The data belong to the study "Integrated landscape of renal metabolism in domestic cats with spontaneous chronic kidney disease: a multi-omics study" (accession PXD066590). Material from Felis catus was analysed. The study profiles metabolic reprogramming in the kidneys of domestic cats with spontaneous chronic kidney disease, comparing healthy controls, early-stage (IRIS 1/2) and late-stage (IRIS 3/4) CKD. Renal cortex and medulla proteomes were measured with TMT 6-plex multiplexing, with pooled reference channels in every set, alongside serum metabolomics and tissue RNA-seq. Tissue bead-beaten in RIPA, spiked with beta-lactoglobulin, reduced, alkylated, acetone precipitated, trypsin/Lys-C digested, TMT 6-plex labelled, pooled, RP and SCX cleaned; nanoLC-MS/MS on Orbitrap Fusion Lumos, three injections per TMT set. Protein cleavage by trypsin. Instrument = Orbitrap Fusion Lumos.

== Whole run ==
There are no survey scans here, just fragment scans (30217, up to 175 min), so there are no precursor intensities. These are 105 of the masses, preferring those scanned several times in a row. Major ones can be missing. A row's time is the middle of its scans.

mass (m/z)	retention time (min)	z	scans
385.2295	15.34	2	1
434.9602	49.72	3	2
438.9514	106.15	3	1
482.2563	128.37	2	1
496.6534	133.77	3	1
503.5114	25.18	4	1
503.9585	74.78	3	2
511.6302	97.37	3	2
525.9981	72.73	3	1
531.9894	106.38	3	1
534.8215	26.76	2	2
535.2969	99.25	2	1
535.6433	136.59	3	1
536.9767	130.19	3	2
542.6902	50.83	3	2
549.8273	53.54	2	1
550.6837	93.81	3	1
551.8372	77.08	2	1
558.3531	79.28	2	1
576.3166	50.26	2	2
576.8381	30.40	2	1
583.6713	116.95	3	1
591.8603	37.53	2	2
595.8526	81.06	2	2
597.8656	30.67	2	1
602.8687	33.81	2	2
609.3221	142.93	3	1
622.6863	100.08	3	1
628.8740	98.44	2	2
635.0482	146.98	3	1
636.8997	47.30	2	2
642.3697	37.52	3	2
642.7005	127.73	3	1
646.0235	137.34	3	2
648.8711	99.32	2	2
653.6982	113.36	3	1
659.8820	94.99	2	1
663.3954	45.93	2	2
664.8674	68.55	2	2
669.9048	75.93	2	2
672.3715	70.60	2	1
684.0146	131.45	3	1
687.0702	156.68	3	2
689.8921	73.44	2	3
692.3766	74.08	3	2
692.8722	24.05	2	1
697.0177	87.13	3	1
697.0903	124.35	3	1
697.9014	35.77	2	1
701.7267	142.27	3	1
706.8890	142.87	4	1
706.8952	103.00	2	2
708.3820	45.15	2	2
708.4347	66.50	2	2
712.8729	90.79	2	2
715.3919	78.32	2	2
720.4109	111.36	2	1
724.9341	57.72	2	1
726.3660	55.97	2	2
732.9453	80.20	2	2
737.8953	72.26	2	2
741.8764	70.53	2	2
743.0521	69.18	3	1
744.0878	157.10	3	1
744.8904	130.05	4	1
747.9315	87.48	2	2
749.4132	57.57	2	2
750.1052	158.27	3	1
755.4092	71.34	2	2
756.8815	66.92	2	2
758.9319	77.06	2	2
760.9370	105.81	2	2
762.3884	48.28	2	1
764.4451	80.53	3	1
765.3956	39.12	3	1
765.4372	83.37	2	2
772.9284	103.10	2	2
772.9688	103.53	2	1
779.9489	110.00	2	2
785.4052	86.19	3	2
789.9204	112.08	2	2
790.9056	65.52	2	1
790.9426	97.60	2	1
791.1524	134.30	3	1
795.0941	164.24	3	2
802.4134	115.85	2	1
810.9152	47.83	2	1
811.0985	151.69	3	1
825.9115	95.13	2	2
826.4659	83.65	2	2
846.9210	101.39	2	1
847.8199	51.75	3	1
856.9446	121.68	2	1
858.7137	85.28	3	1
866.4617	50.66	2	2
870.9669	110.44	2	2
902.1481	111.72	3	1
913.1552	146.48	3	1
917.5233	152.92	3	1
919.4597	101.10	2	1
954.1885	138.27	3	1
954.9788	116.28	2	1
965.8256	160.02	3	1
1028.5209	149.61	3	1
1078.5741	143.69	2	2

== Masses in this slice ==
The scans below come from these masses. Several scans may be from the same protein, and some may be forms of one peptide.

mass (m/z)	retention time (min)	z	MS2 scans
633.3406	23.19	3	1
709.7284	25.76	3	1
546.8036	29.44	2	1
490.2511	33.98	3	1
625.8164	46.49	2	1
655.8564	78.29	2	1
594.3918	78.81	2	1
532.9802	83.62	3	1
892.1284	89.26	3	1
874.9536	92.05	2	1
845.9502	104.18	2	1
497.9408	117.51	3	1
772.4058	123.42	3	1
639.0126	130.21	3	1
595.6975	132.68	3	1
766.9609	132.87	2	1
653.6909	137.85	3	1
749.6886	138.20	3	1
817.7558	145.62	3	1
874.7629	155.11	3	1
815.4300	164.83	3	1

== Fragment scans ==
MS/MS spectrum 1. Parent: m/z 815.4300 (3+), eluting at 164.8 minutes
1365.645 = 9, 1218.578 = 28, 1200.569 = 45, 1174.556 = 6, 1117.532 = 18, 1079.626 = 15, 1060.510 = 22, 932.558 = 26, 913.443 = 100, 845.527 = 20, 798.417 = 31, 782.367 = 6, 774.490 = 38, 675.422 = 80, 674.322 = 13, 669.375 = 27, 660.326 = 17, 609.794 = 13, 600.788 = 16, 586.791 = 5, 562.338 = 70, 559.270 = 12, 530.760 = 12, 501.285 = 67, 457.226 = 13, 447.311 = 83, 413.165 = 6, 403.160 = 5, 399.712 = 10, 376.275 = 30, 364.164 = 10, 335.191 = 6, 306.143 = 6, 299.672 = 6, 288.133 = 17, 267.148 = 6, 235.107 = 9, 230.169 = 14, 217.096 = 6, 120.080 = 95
Best match: [TMT6plex]-VGDPAEDFGTFFSAVIDAK[TMT6plex] (confidence 99%)
Protein: Multifunctional fusion protein (ALDH4A1, A0ABI7YPM2)
Fragment annotation: 120.080 = immonium F, 217.096 = int FS-H2O, 230.169 = intact tag, 235.107 = int FS, 288.133 = int FGT-H2O, 306.143 = int FGT, 376.275 = y1, 413.165 = int DPAE, 447.311 = y2, 501.285 = b3, 562.338 = y3, 669.375 = b5, 675.422 = y4, 774.490 = y5, 798.417 = b6, 845.527 = y6, 913.443 = b7, 932.558 = y7, 1060.510 = b8, 1079.626 = y8, 1117.532 = b9, 1200.569 = b10-H2O, 1218.578 = b10, 1365.645 = b11

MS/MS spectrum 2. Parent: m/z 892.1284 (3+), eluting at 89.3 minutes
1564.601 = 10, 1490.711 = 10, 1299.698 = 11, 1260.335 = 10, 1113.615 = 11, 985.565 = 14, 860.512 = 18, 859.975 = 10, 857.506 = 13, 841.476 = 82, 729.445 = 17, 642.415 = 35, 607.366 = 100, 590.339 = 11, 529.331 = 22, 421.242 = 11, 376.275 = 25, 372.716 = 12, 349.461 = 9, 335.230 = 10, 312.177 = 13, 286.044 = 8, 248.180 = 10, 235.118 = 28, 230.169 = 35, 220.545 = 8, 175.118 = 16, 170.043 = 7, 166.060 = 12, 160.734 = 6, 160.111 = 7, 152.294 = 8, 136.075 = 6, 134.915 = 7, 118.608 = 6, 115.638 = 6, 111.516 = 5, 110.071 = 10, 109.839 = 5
Best match: [TMT6plex]-WLLSQQQADGSFQDPHPVVHR (confidence 99%)
Protein: C4a anaphylatoxin (A0ABI7YU38)
Fragment annotation: 110.071 = immonium H, 175.118 = y1, 230.169 = intact tag, 235.118 = int PH, 312.177 = y2, 372.716 = y6++, 421.242 = y7++, 529.331 = b2, 590.339 = y5-NH3, 607.366 = y5, 642.415 = b3, 729.445 = b4, 841.476 = y7, 857.506 = b5, 985.565 = b6, 1113.615 = b7, 1490.711 = y13

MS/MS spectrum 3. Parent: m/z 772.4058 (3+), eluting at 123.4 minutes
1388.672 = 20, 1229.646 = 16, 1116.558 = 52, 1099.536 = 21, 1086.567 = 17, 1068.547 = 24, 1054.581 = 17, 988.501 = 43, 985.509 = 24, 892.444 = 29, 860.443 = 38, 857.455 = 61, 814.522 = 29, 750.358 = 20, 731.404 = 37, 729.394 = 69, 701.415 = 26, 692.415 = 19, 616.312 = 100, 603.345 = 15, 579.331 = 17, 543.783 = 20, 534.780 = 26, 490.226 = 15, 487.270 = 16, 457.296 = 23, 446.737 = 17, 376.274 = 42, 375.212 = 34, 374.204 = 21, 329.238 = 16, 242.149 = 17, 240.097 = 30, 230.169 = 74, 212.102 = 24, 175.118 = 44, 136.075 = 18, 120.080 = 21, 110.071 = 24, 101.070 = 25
Best match: [TMT6plex]-EQELQQTLQQEQSVLER (confidence 99%)
Protein: Plectin (PYGM, A0ABI7VTX6)
Fragment annotation: 101.070 = immonium Q, 175.118 = y1, 230.169 = intact tag, 242.149 = int LQ, 487.270 = b2, 603.345 = y5, 616.312 = b3, 729.394 = b4, 731.404 = y6, 857.455 = b5, 860.443 = y7, 985.509 = b6, 988.501 = y8, 1068.547 = b7-H2O, 1086.567 = b7, 1099.536 = y9-NH3, 1116.558 = y9, 1229.646 = y10

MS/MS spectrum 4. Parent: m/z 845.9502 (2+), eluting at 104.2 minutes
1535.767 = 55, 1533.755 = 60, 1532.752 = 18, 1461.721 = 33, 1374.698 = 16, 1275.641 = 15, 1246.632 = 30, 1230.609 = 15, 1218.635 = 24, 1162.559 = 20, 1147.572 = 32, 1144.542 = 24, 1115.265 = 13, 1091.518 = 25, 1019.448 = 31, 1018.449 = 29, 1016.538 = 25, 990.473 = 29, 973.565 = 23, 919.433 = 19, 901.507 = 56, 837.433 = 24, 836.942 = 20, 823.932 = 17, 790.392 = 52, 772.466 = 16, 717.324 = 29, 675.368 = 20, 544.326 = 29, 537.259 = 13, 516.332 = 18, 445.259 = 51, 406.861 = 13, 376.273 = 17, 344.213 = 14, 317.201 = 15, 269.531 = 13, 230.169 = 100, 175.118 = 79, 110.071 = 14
Best match: [TMT6plex]-SQVMDEATALQLR (confidence 99%)
Protein: Plectin (PYGM, A0ABI7VTX6)
Fragment annotation: 175.118 = y1, 230.169 = intact tag, 317.201 = b1, 445.259 = b2, 516.332 = a3, 544.326 = b3, 675.368 = b4, 772.466 = y7, 790.392 = b5, 836.942 = precursor-H2O++, 837.433 = precursor-NH3++, 901.507 = y8, 919.433 = b6, 990.473 = b7, 1016.538 = y9, 1091.518 = b8, 1144.542 = b9-H2O, 1147.572 = y10, 1162.559 = b9, 1246.632 = y11, 1275.641 = b10, 1374.698 = y12

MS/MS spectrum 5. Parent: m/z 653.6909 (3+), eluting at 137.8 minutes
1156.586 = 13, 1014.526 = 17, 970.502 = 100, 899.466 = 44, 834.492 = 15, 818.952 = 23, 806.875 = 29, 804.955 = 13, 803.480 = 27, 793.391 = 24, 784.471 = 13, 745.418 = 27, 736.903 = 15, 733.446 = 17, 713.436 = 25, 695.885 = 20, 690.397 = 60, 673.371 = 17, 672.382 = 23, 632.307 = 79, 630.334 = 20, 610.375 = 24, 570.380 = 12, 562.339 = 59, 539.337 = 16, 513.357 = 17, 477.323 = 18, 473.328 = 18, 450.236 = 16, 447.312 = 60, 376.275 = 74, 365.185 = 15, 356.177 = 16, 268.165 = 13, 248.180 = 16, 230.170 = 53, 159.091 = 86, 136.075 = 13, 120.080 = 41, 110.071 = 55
Best match: [TMT6plex]-DSAEPLGAWLQDAK[TMT6plex] (confidence 99%)
Protein: Plectin (PYGM, A0ABI7VTX6)
Fragment annotation: 159.091 = immonium W, 230.170 = intact tag, 268.165 = int PLG, 376.275 = y1, 447.312 = y2, 562.339 = y3, 632.307 = b4, 672.382 = y4-H2O, 673.371 = y4-NH3, 690.397 = y4, 803.480 = y5, 899.466 = b7, 970.502 = b8, 1156.586 = b9

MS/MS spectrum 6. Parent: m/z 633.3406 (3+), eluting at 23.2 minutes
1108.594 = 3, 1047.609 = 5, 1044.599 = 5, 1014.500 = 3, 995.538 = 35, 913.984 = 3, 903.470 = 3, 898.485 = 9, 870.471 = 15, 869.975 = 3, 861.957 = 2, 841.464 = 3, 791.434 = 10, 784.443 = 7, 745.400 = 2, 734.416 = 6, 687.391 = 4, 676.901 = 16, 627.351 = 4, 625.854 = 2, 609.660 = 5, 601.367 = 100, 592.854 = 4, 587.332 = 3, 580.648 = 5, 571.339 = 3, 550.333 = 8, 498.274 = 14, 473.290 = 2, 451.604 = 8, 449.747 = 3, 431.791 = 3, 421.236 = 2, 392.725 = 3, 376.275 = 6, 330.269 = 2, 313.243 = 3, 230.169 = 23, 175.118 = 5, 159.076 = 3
Best match: ASGTNDK[TMT6plex]PGGPHYVLR (confidence 99%)
Protein: Multifunctional fusion protein (ALDH4A1, A0ABI7YPM2)
Fragment annotation: 159.076 = b2, 175.118 = y1, 230.169 = intact tag, 392.725 = y6++, 421.236 = y7++, 449.747 = y8++, 473.290 = int DK[TMT6plex], 498.274 = y9++, 550.333 = y4, 580.648 = y14+++, 587.332 = int NDK[TMT6plex], 609.660 = y15+++, 676.901 = y10++, 687.391 = y5, 734.416 = y11++, 784.443 = y6, 791.434 = y12++, 841.464 = y7, 861.957 = y14-NH3++, 870.471 = y14++, 898.485 = y8, 903.470 = b7, 913.984 = y15++, 995.538 = y9

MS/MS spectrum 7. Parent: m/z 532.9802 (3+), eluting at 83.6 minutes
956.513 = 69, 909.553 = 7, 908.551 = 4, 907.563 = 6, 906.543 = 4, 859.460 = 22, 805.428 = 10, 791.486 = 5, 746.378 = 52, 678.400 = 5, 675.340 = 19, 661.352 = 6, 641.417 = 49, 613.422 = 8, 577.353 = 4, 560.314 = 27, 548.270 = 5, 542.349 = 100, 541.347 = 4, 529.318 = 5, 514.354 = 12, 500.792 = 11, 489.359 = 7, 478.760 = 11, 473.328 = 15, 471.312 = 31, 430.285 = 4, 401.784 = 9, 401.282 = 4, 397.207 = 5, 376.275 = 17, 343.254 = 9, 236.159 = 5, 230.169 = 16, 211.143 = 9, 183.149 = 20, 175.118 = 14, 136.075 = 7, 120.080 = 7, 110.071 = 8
Best match: [TMT6plex]-IQAVPLADSQAVR (confidence 99%)
Protein: Plectin (PYGM, A0ABI7VTX6)
Fragment annotation: 175.118 = y1, 183.149 = int PL-CO, 211.143 = int PL, 230.169 = intact tag, 343.254 = b1, 397.207 = int PLAD, 471.312 = b2, 478.760 = y9++, 514.354 = a3, 542.349 = b3, 560.314 = y5, 613.422 = a4, 641.417 = b4, 675.340 = y6, 746.378 = y7, 859.460 = y8, 956.513 = y9

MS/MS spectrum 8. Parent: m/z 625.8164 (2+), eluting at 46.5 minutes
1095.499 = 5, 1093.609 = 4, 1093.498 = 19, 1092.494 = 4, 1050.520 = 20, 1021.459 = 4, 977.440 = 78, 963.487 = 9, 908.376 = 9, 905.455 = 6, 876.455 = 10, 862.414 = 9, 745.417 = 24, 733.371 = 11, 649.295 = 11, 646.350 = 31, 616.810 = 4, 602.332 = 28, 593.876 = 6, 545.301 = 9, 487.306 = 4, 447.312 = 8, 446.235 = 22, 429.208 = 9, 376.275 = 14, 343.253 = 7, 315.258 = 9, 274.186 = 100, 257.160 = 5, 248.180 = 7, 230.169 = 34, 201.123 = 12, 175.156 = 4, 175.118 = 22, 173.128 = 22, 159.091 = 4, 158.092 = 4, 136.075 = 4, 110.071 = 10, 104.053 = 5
Best match: [TMT6plex]-LGSDMEDVR (confidence 99%)
Protein: Apolipoprotein E (NOP53, A0ABI7Y791)
Fragment annotation: 104.053 = immonium M, 158.092 = y1-NH3, 175.118 = y1, 230.169 = intact tag, 257.160 = y2-NH3, 274.186 = y2, 315.258 = a1, 343.253 = b1, 487.306 = b3, 602.332 = b4, 616.810 = precursor-H2O++, 649.295 = y5, 733.371 = b5, 862.414 = b6, 908.376 = y8, 977.440 = b7

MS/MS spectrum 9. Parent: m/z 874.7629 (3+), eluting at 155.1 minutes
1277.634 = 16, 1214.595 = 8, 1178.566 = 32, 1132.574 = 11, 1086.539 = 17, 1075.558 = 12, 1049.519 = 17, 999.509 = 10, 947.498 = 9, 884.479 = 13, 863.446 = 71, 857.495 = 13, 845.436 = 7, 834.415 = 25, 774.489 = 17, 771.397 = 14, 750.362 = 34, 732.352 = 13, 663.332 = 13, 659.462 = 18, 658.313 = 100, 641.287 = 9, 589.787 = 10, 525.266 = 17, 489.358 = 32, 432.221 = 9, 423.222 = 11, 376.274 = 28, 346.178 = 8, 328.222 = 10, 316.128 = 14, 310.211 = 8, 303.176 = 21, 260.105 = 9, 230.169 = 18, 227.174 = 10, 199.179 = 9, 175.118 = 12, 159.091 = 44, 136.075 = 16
Best match: [TMT6plex]-GGSTMSLWEVMQSDLIPEEQR (confidence 99%)
Protein: Plectin (PYGM, A0ABI7VTX6)
Fragment annotation: 159.091 = immonium W, 175.118 = y1, 199.179 = int LI-CO, 227.174 = int LI, 230.169 = intact tag, 260.105 = int MQ, 303.176 = y2, 316.128 = int WE, 432.221 = y3, 641.287 = y5-NH3, 658.313 = y5, 663.332 = b5, 732.352 = b6-H2O, 750.362 = b6, 771.397 = y6, 845.436 = b7-H2O, 863.446 = b7, 884.479 = y7, 999.509 = y8, 1049.519 = b8, 1086.539 = y9, 1178.566 = b9, 1214.595 = y10, 1277.634 = b10

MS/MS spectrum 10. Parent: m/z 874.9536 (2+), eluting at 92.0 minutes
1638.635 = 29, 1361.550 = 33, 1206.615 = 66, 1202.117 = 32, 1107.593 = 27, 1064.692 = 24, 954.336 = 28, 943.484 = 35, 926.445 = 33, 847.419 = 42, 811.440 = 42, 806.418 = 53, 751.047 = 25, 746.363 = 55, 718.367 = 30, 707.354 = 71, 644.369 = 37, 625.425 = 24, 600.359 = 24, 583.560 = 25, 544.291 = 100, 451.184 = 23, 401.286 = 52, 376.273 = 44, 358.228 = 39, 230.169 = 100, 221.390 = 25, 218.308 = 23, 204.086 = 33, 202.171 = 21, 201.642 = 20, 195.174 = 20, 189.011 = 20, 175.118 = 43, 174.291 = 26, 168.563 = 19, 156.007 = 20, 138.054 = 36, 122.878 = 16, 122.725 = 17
Best match: unknown

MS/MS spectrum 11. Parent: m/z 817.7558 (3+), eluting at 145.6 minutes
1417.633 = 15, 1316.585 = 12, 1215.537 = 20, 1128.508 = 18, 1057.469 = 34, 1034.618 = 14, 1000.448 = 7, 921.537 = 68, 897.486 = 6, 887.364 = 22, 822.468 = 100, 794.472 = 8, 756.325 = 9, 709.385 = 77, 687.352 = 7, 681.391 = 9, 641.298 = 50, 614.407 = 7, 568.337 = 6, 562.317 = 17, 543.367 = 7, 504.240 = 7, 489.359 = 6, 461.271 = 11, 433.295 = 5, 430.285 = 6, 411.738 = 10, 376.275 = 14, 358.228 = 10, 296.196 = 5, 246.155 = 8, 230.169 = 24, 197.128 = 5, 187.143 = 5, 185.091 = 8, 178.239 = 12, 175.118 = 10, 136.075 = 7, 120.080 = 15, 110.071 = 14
Best match: [TMT6plex]-QFGFIVLTTSAGIMDHEEAR (confidence 99%)
Protein: Small ribosomal subunit protein uS8 (RPS15A, A0ABI7XCL7)
Fragment annotation: 110.071 = immonium H, 120.080 = immonium F, 175.118 = y1, 230.169 = intact tag, 246.155 = y2, 358.228 = b1, 504.240 = y4, 562.317 = b3, 641.298 = y5, 681.391 = a4, 709.385 = b4, 756.325 = y6, 794.472 = a5, 822.468 = b5, 887.364 = y7, 921.537 = b6, 1000.448 = y8, 1034.618 = b7, 1057.469 = y9, 1128.508 = y10, 1215.537 = y11, 1316.585 = y12, 1417.633 = y13

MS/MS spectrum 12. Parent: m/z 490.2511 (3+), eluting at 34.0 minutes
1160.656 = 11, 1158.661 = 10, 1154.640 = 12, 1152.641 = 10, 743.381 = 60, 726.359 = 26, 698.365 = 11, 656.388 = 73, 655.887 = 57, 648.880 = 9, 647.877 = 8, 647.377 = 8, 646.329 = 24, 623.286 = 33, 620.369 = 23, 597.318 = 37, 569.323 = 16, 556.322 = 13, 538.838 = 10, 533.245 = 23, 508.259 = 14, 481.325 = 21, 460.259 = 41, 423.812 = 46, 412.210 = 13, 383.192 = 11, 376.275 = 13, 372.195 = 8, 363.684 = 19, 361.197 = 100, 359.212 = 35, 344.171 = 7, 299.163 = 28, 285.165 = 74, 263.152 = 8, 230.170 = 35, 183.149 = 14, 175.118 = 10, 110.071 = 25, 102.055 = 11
Best match: [TMT6plex]-ETHEPLGDWR (confidence 99%)
Protein: Multifunctional fusion protein (ALDH4A1, A0ABI7YPM2)
Fragment annotation: 102.055 = immonium E, 110.071 = immonium H, 175.118 = y1, 230.170 = intact tag, 299.163 = b3++, 344.171 = y2-NH3, 359.212 = b1, 361.197 = y2, 363.684 = b4++, 372.195 = y6++, 383.192 = int PLGD, 412.210 = b5++, 460.259 = b2, 533.245 = y4, 569.323 = a3, 597.318 = b3, 646.329 = y5, 698.365 = a4, 726.359 = b4, 743.381 = y6

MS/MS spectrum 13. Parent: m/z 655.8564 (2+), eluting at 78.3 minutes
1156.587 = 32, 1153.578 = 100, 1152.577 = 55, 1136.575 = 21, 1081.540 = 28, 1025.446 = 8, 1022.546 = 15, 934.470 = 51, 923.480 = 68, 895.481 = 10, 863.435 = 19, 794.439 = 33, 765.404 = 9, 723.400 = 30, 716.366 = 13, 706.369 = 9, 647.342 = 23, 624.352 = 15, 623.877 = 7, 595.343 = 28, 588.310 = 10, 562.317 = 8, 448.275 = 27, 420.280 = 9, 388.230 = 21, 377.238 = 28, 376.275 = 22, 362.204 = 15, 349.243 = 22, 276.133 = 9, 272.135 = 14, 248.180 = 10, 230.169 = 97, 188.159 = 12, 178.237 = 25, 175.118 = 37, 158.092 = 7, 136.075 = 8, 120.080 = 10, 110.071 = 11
Best match: [TMT6plex]-FAFQAEVNR (confidence 99%)
Protein: Histidine kinase/HSP90-like ATPase domain-containing protein (HSP90B1, A0ABI7Y6C6)
Fragment annotation: 120.080 = immonium F, 158.092 = y1-NH3, 175.118 = y1, 230.169 = intact tag, 272.135 = y2-NH3, 276.133 = int FQ, 349.243 = a1, 377.238 = b1, 388.230 = y3, 420.280 = a2, 448.275 = b2, 588.310 = y5, 595.343 = b3, 647.342 = precursor-NH3++, 706.369 = b4-NH3, 716.366 = y6, 723.400 = b4, 794.439 = b5, 863.435 = y7, 895.481 = a6, 923.480 = b6, 934.470 = y8, 1022.546 = b7

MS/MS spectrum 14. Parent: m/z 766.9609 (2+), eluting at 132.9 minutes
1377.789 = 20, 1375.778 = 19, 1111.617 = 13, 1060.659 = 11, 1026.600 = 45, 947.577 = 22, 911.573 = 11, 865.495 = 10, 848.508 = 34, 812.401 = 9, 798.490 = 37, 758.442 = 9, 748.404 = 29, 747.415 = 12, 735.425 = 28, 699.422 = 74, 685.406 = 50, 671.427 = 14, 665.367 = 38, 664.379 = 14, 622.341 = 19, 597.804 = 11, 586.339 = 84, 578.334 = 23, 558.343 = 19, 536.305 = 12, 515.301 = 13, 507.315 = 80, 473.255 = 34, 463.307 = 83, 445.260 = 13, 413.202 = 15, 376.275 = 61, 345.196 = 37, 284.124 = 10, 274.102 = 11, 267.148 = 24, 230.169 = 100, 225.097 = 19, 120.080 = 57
Best match: [TMT6plex]-DQLVILDMK[TMT6plex] (confidence 99%)
Protein: GOLD domain-containing protein (TMED10, A0ABI7YFN7)
Fragment annotation: 230.169 = intact tag, 345.196 = b1, 376.275 = y1, 445.260 = a2, 473.255 = b2, 507.315 = y2, 558.343 = a3, 586.339 = b3, 622.341 = y3, 685.406 = b4, 735.425 = y4, 758.442 = precursor-NH3++, 798.490 = b5, 848.508 = y5, 911.573 = b6, 947.577 = y6, 1026.600 = b7, 1060.659 = y7

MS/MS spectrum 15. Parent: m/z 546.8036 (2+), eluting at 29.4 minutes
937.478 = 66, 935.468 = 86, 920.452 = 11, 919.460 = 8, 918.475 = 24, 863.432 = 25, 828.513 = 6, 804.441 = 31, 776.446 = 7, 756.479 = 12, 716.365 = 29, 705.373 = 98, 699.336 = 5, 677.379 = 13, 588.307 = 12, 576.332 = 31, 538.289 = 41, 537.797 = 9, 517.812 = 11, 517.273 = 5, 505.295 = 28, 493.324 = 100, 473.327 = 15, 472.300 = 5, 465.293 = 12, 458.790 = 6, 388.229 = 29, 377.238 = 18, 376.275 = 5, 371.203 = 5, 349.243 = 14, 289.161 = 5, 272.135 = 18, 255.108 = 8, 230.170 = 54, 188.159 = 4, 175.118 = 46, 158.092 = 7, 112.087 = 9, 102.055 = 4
Compared with scan 13, this peptide measures about 218.11 Da lighter. The peaks in common include scan 13's b1, y1, y3, y5 and y6. Moved by the same mass: that scan's b4 to 505.295 (b2 here), b5 to 576.332 (b3 here), b6 to 705.373 (b4 here), b7 to 804.441 (b5 here).
Best match: [TMT6plex]-FQAEVNR (confidence 99%)
Protein: Histidine kinase/HSP90-like ATPase domain-containing protein (HSP90B1, A0ABI7Y6C6)
Fragment annotation: 102.055 = immonium E, 112.087 = immonium R-NH3, 158.092 = y1-NH3, 175.118 = y1, 230.170 = intact tag, 272.135 = y2-NH3, 289.161 = y2, 349.243 = a1, 371.203 = y3-NH3, 377.238 = b1, 388.229 = y3, 505.295 = b2, 517.273 = y4, 537.797 = precursor-H2O++, 538.289 = precursor-NH3++, 576.332 = b3, 588.307 = y5, 677.379 = a4, 699.336 = y6-NH3, 705.373 = b4, 716.365 = y6, 776.446 = a5, 804.441 = b5

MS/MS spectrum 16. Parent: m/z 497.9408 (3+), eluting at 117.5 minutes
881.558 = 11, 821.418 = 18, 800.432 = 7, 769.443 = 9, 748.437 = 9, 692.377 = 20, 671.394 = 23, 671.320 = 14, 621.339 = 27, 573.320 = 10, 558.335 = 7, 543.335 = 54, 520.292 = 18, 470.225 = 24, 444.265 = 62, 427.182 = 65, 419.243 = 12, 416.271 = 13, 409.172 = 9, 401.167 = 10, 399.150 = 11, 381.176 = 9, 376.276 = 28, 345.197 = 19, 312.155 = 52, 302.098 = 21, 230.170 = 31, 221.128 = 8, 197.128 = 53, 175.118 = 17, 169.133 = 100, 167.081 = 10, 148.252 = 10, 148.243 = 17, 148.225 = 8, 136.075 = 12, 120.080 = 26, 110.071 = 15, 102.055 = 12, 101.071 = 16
Best match: [TMT6plex]-DVVQEATTMLR (confidence 99%)
Protein: Multifunctional fusion protein (ALDH4A1, A0ABI7YPM2)
Fragment annotation: 101.071 = immonium Q, 102.055 = immonium E, 175.118 = y1, 230.170 = intact tag, 345.197 = b1, 416.271 = a2, 419.243 = y3, 444.265 = b2, 520.292 = y4, 543.335 = b3, 621.339 = y5, 671.394 = b4, 692.377 = y6, 800.432 = b5, 821.418 = y7

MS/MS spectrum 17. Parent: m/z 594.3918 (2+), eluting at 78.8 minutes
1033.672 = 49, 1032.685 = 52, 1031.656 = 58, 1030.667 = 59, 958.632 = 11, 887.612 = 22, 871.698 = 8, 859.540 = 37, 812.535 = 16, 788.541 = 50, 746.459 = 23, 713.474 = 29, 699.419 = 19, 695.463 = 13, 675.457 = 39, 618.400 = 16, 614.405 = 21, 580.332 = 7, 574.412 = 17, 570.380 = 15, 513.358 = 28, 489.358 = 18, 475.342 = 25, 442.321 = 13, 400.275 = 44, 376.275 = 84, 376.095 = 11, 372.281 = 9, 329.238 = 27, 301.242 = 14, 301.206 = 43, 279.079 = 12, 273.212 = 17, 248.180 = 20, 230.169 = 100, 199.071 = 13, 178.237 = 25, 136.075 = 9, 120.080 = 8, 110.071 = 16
Best match: [TMT6plex]-VLADALK[TMT6plex] (confidence 45%)
Protein: Small ribosomal subunit protein uS8 (RPS15A, A0ABI7XCL7), if the peptide is right
Fragment annotation: 230.169 = intact tag, 301.242 = a1, 329.238 = b1, 376.275 = y1, 442.321 = b2, 489.358 = y2, 513.358 = b3, 699.419 = b5, 746.459 = y5, 859.540 = y6

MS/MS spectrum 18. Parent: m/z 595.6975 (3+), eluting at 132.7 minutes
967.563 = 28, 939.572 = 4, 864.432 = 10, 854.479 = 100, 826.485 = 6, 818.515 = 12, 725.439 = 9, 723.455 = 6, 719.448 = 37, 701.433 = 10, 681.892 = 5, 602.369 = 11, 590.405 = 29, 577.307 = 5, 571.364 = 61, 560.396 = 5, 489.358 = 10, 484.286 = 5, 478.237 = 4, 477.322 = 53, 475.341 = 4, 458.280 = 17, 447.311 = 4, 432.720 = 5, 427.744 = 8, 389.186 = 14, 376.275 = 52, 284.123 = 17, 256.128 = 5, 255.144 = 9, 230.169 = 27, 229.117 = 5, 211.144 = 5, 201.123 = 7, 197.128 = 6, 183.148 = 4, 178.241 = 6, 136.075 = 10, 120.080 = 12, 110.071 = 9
Best match: [TMT6plex]-EVLPGEIVEITK[TMT6plex] (confidence 99%)
Protein: Amidophosphoribosyltransferase (PPAT, A0ABI7VZP0)
Fragment annotation: 183.148 = int LP-CO, 201.123 = int VE-CO, 211.144 = int LP, 229.117 = int VE, 230.169 = intact tag, 284.123 = int PGE, 376.275 = y1, 458.280 = b2, 477.322 = y2, 571.364 = b3, 590.405 = y3, 701.433 = y4-H2O, 719.448 = y4, 725.439 = b5, 818.515 = y5, 826.485 = a6, 854.479 = b6, 939.572 = a7, 967.563 = b7

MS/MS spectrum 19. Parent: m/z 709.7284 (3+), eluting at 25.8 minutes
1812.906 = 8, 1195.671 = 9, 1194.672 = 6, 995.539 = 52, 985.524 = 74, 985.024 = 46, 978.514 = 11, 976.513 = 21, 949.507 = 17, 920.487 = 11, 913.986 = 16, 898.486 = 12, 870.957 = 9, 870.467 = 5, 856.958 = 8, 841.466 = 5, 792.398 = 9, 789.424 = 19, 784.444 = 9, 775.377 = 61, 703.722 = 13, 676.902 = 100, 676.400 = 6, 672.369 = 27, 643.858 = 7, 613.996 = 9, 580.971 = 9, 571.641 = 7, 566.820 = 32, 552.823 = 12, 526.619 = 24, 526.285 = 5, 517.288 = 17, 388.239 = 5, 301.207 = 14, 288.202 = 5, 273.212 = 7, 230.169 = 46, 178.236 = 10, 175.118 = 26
Relative to scan 6, this peptide measures about 229.16 Da heavier. The peaks in common include scan 6's y1, y6, y7, y8, y9, y10++, y14++ and y15++. Shifted by that mass: scan 6's b2 to 388.239.
Best match: [TMT6plex]-ASGTNDK[TMT6plex]PGGPHYVLR (confidence 99%)
Protein: Multifunctional fusion protein (ALDH4A1, A0ABI7YPM2)
Fragment annotation: 175.118 = y1, 230.169 = intact tag, 273.212 = a1, 288.202 = y2, 301.207 = b1, 388.239 = b2, 566.820 = b7++, 643.858 = b9++, 672.369 = b10++, 676.902 = y10++, 703.722 = precursor-H2O+++, 775.377 = b6, 784.444 = y6, 789.424 = b12++, 841.466 = y7, 870.467 = y14++, 870.957 = b13++, 898.486 = y8, 913.986 = y15++, 920.487 = b14++, 978.514 = y9-NH3, 995.539 = y9

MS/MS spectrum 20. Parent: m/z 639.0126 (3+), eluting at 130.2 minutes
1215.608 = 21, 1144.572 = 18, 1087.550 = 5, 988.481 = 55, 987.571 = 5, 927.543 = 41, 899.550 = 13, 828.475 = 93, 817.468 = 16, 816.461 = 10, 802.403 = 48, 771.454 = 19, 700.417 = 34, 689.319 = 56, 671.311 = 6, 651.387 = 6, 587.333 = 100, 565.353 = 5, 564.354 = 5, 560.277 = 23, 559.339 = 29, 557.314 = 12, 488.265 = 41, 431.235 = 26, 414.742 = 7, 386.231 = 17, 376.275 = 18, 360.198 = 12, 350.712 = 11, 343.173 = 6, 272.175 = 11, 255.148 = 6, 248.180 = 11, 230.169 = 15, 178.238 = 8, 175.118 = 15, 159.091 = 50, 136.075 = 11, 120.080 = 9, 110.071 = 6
Best match: [TMT6plex]-GSNVIAGVWLEEAGQR (confidence 99%)
Protein: Plectin (PYGM, A0ABI7VTX6)
Fragment annotation: 159.091 = immonium W, 175.118 = y1, 230.169 = intact tag, 343.173 = y3-NH3, 360.198 = y3, 431.235 = y4, 488.265 = b3, 559.339 = a4, 560.277 = y5, 587.333 = b4, 671.311 = y6-H2O, 689.319 = y6, 700.417 = b5, 771.454 = b6, 802.403 = y7, 828.475 = b7, 899.550 = a8, 927.543 = b8, 988.481 = y8, 1087.550 = y9, 1144.572 = y10, 1215.608 = y11

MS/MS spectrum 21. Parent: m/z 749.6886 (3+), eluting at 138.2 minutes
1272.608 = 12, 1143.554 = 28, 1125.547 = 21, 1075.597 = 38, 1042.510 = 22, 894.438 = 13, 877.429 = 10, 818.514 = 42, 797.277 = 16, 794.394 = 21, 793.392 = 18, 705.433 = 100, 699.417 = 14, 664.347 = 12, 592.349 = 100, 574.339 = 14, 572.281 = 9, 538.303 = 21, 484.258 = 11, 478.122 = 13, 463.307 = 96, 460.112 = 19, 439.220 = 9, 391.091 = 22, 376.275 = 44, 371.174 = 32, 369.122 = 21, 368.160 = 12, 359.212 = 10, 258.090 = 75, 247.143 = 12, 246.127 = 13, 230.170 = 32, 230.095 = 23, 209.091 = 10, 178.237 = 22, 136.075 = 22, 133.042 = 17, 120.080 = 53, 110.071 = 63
Best match: C[Carbamidomethyl]DDSVGYFVEPC[Carbamidomethyl]IIESK[TMT6plex] (confidence 99%)
Protein: Multifunctional fusion protein (ALDH4A1, A0ABI7YPM2)
Fragment annotation: 120.080 = immonium F, 133.042 = a1, 136.075 = immonium Y, 230.095 = int PC[Carbamidomethyl]-CO, 230.170 = intact tag, 247.143 = int FV, 258.090 = int PC[Carbamidomethyl], 368.160 = int GYF, 371.174 = int PC[Carbamidomethyl]I, 376.275 = y1, 391.091 = b3, 460.112 = b4-H2O, 463.307 = y2, 478.122 = b4, 484.258 = int PC[Carbamidomethyl]II, 538.303 = y7++, 574.339 = y3-H2O, 592.349 = y3, 705.433 = y4, 797.277 = b7, 818.514 = y5, 1075.597 = y7

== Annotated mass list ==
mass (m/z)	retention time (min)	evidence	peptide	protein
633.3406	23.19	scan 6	ASGTNDK[TMT6plex]PGGPHYVLR	ALDH4A1
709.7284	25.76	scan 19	[TMT6plex]-ASGTNDK[TMT6plex]PGGPHYVLR	ALDH4A1
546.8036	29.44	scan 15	[TMT6plex]-FQAEVNR	HSP90B1
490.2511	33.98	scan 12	[TMT6plex]-ETHEPLGDWR	ALDH4A1
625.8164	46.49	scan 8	[TMT6plex]-LGSDMEDVR	NOP53
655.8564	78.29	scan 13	[TMT6plex]-FAFQAEVNR	HSP90B1
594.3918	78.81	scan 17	[TMT6plex]-VLADALK[TMT6plex] (only a guess)	RPS15A, if the peptide is right
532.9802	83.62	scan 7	[TMT6plex]-IQAVPLADSQAVR	PYGM
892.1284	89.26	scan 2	[TMT6plex]-WLLSQQQADGSFQDPHPVVHR	C4a anaphylatoxin (A0ABI7YU38)
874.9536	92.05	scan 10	unknown	-
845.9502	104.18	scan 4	[TMT6plex]-SQVMDEATALQLR	PYGM
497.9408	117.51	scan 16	[TMT6plex]-DVVQEATTMLR	ALDH4A1
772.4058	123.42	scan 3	[TMT6plex]-EQELQQTLQQEQSVLER	PYGM
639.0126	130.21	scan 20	[TMT6plex]-GSNVIAGVWLEEAGQR	PYGM
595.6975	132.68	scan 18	[TMT6plex]-EVLPGEIVEITK[TMT6plex]	PPAT
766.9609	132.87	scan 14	[TMT6plex]-DQLVILDMK[TMT6plex]	TMED10
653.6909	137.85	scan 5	[TMT6plex]-DSAEPLGAWLQDAK[TMT6plex]	PYGM
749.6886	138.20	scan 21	C[Carbamidomethyl]DDSVGYFVEPC[Carbamidomethyl]IIESK[TMT6plex]	ALDH4A1
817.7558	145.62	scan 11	[TMT6plex]-QFGFIVLTTSAGIMDHEEAR	RPS15A
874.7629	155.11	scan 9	[TMT6plex]-GGSTMSLWEVMQSDLIPEEQR	PYGM
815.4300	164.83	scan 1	[TMT6plex]-VGDPAEDFGTFFSAVIDAK[TMT6plex]	ALDH4A1

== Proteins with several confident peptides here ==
- Scans 1, 6, 12, 16, 19 and 21: 5 peptides of Multifunctional fusion protein (ALDH4A1, A0ABI7YPM2). These scans cover residues 377-395, 421-437, 488-498, 525-540 and 549-558 of its 607 residues.
- Scans 3, 4, 5, 7, 9 and 20: 6 peptides of Plectin (PYGM, A0ABI7VTX6). These scans cover residues 1600-1613, 1619-1631, 2448-2464, 3408-3423, 3967-3987 and 4286-4298 of its 4933 residues.
- Scans 13 and 15: 2 peptides of Histidine kinase/HSP90-like ATPase domain-containing protein (HSP90B1, A0ABI7Y6C6). These scans cover residues 76-84 of its 752 residues.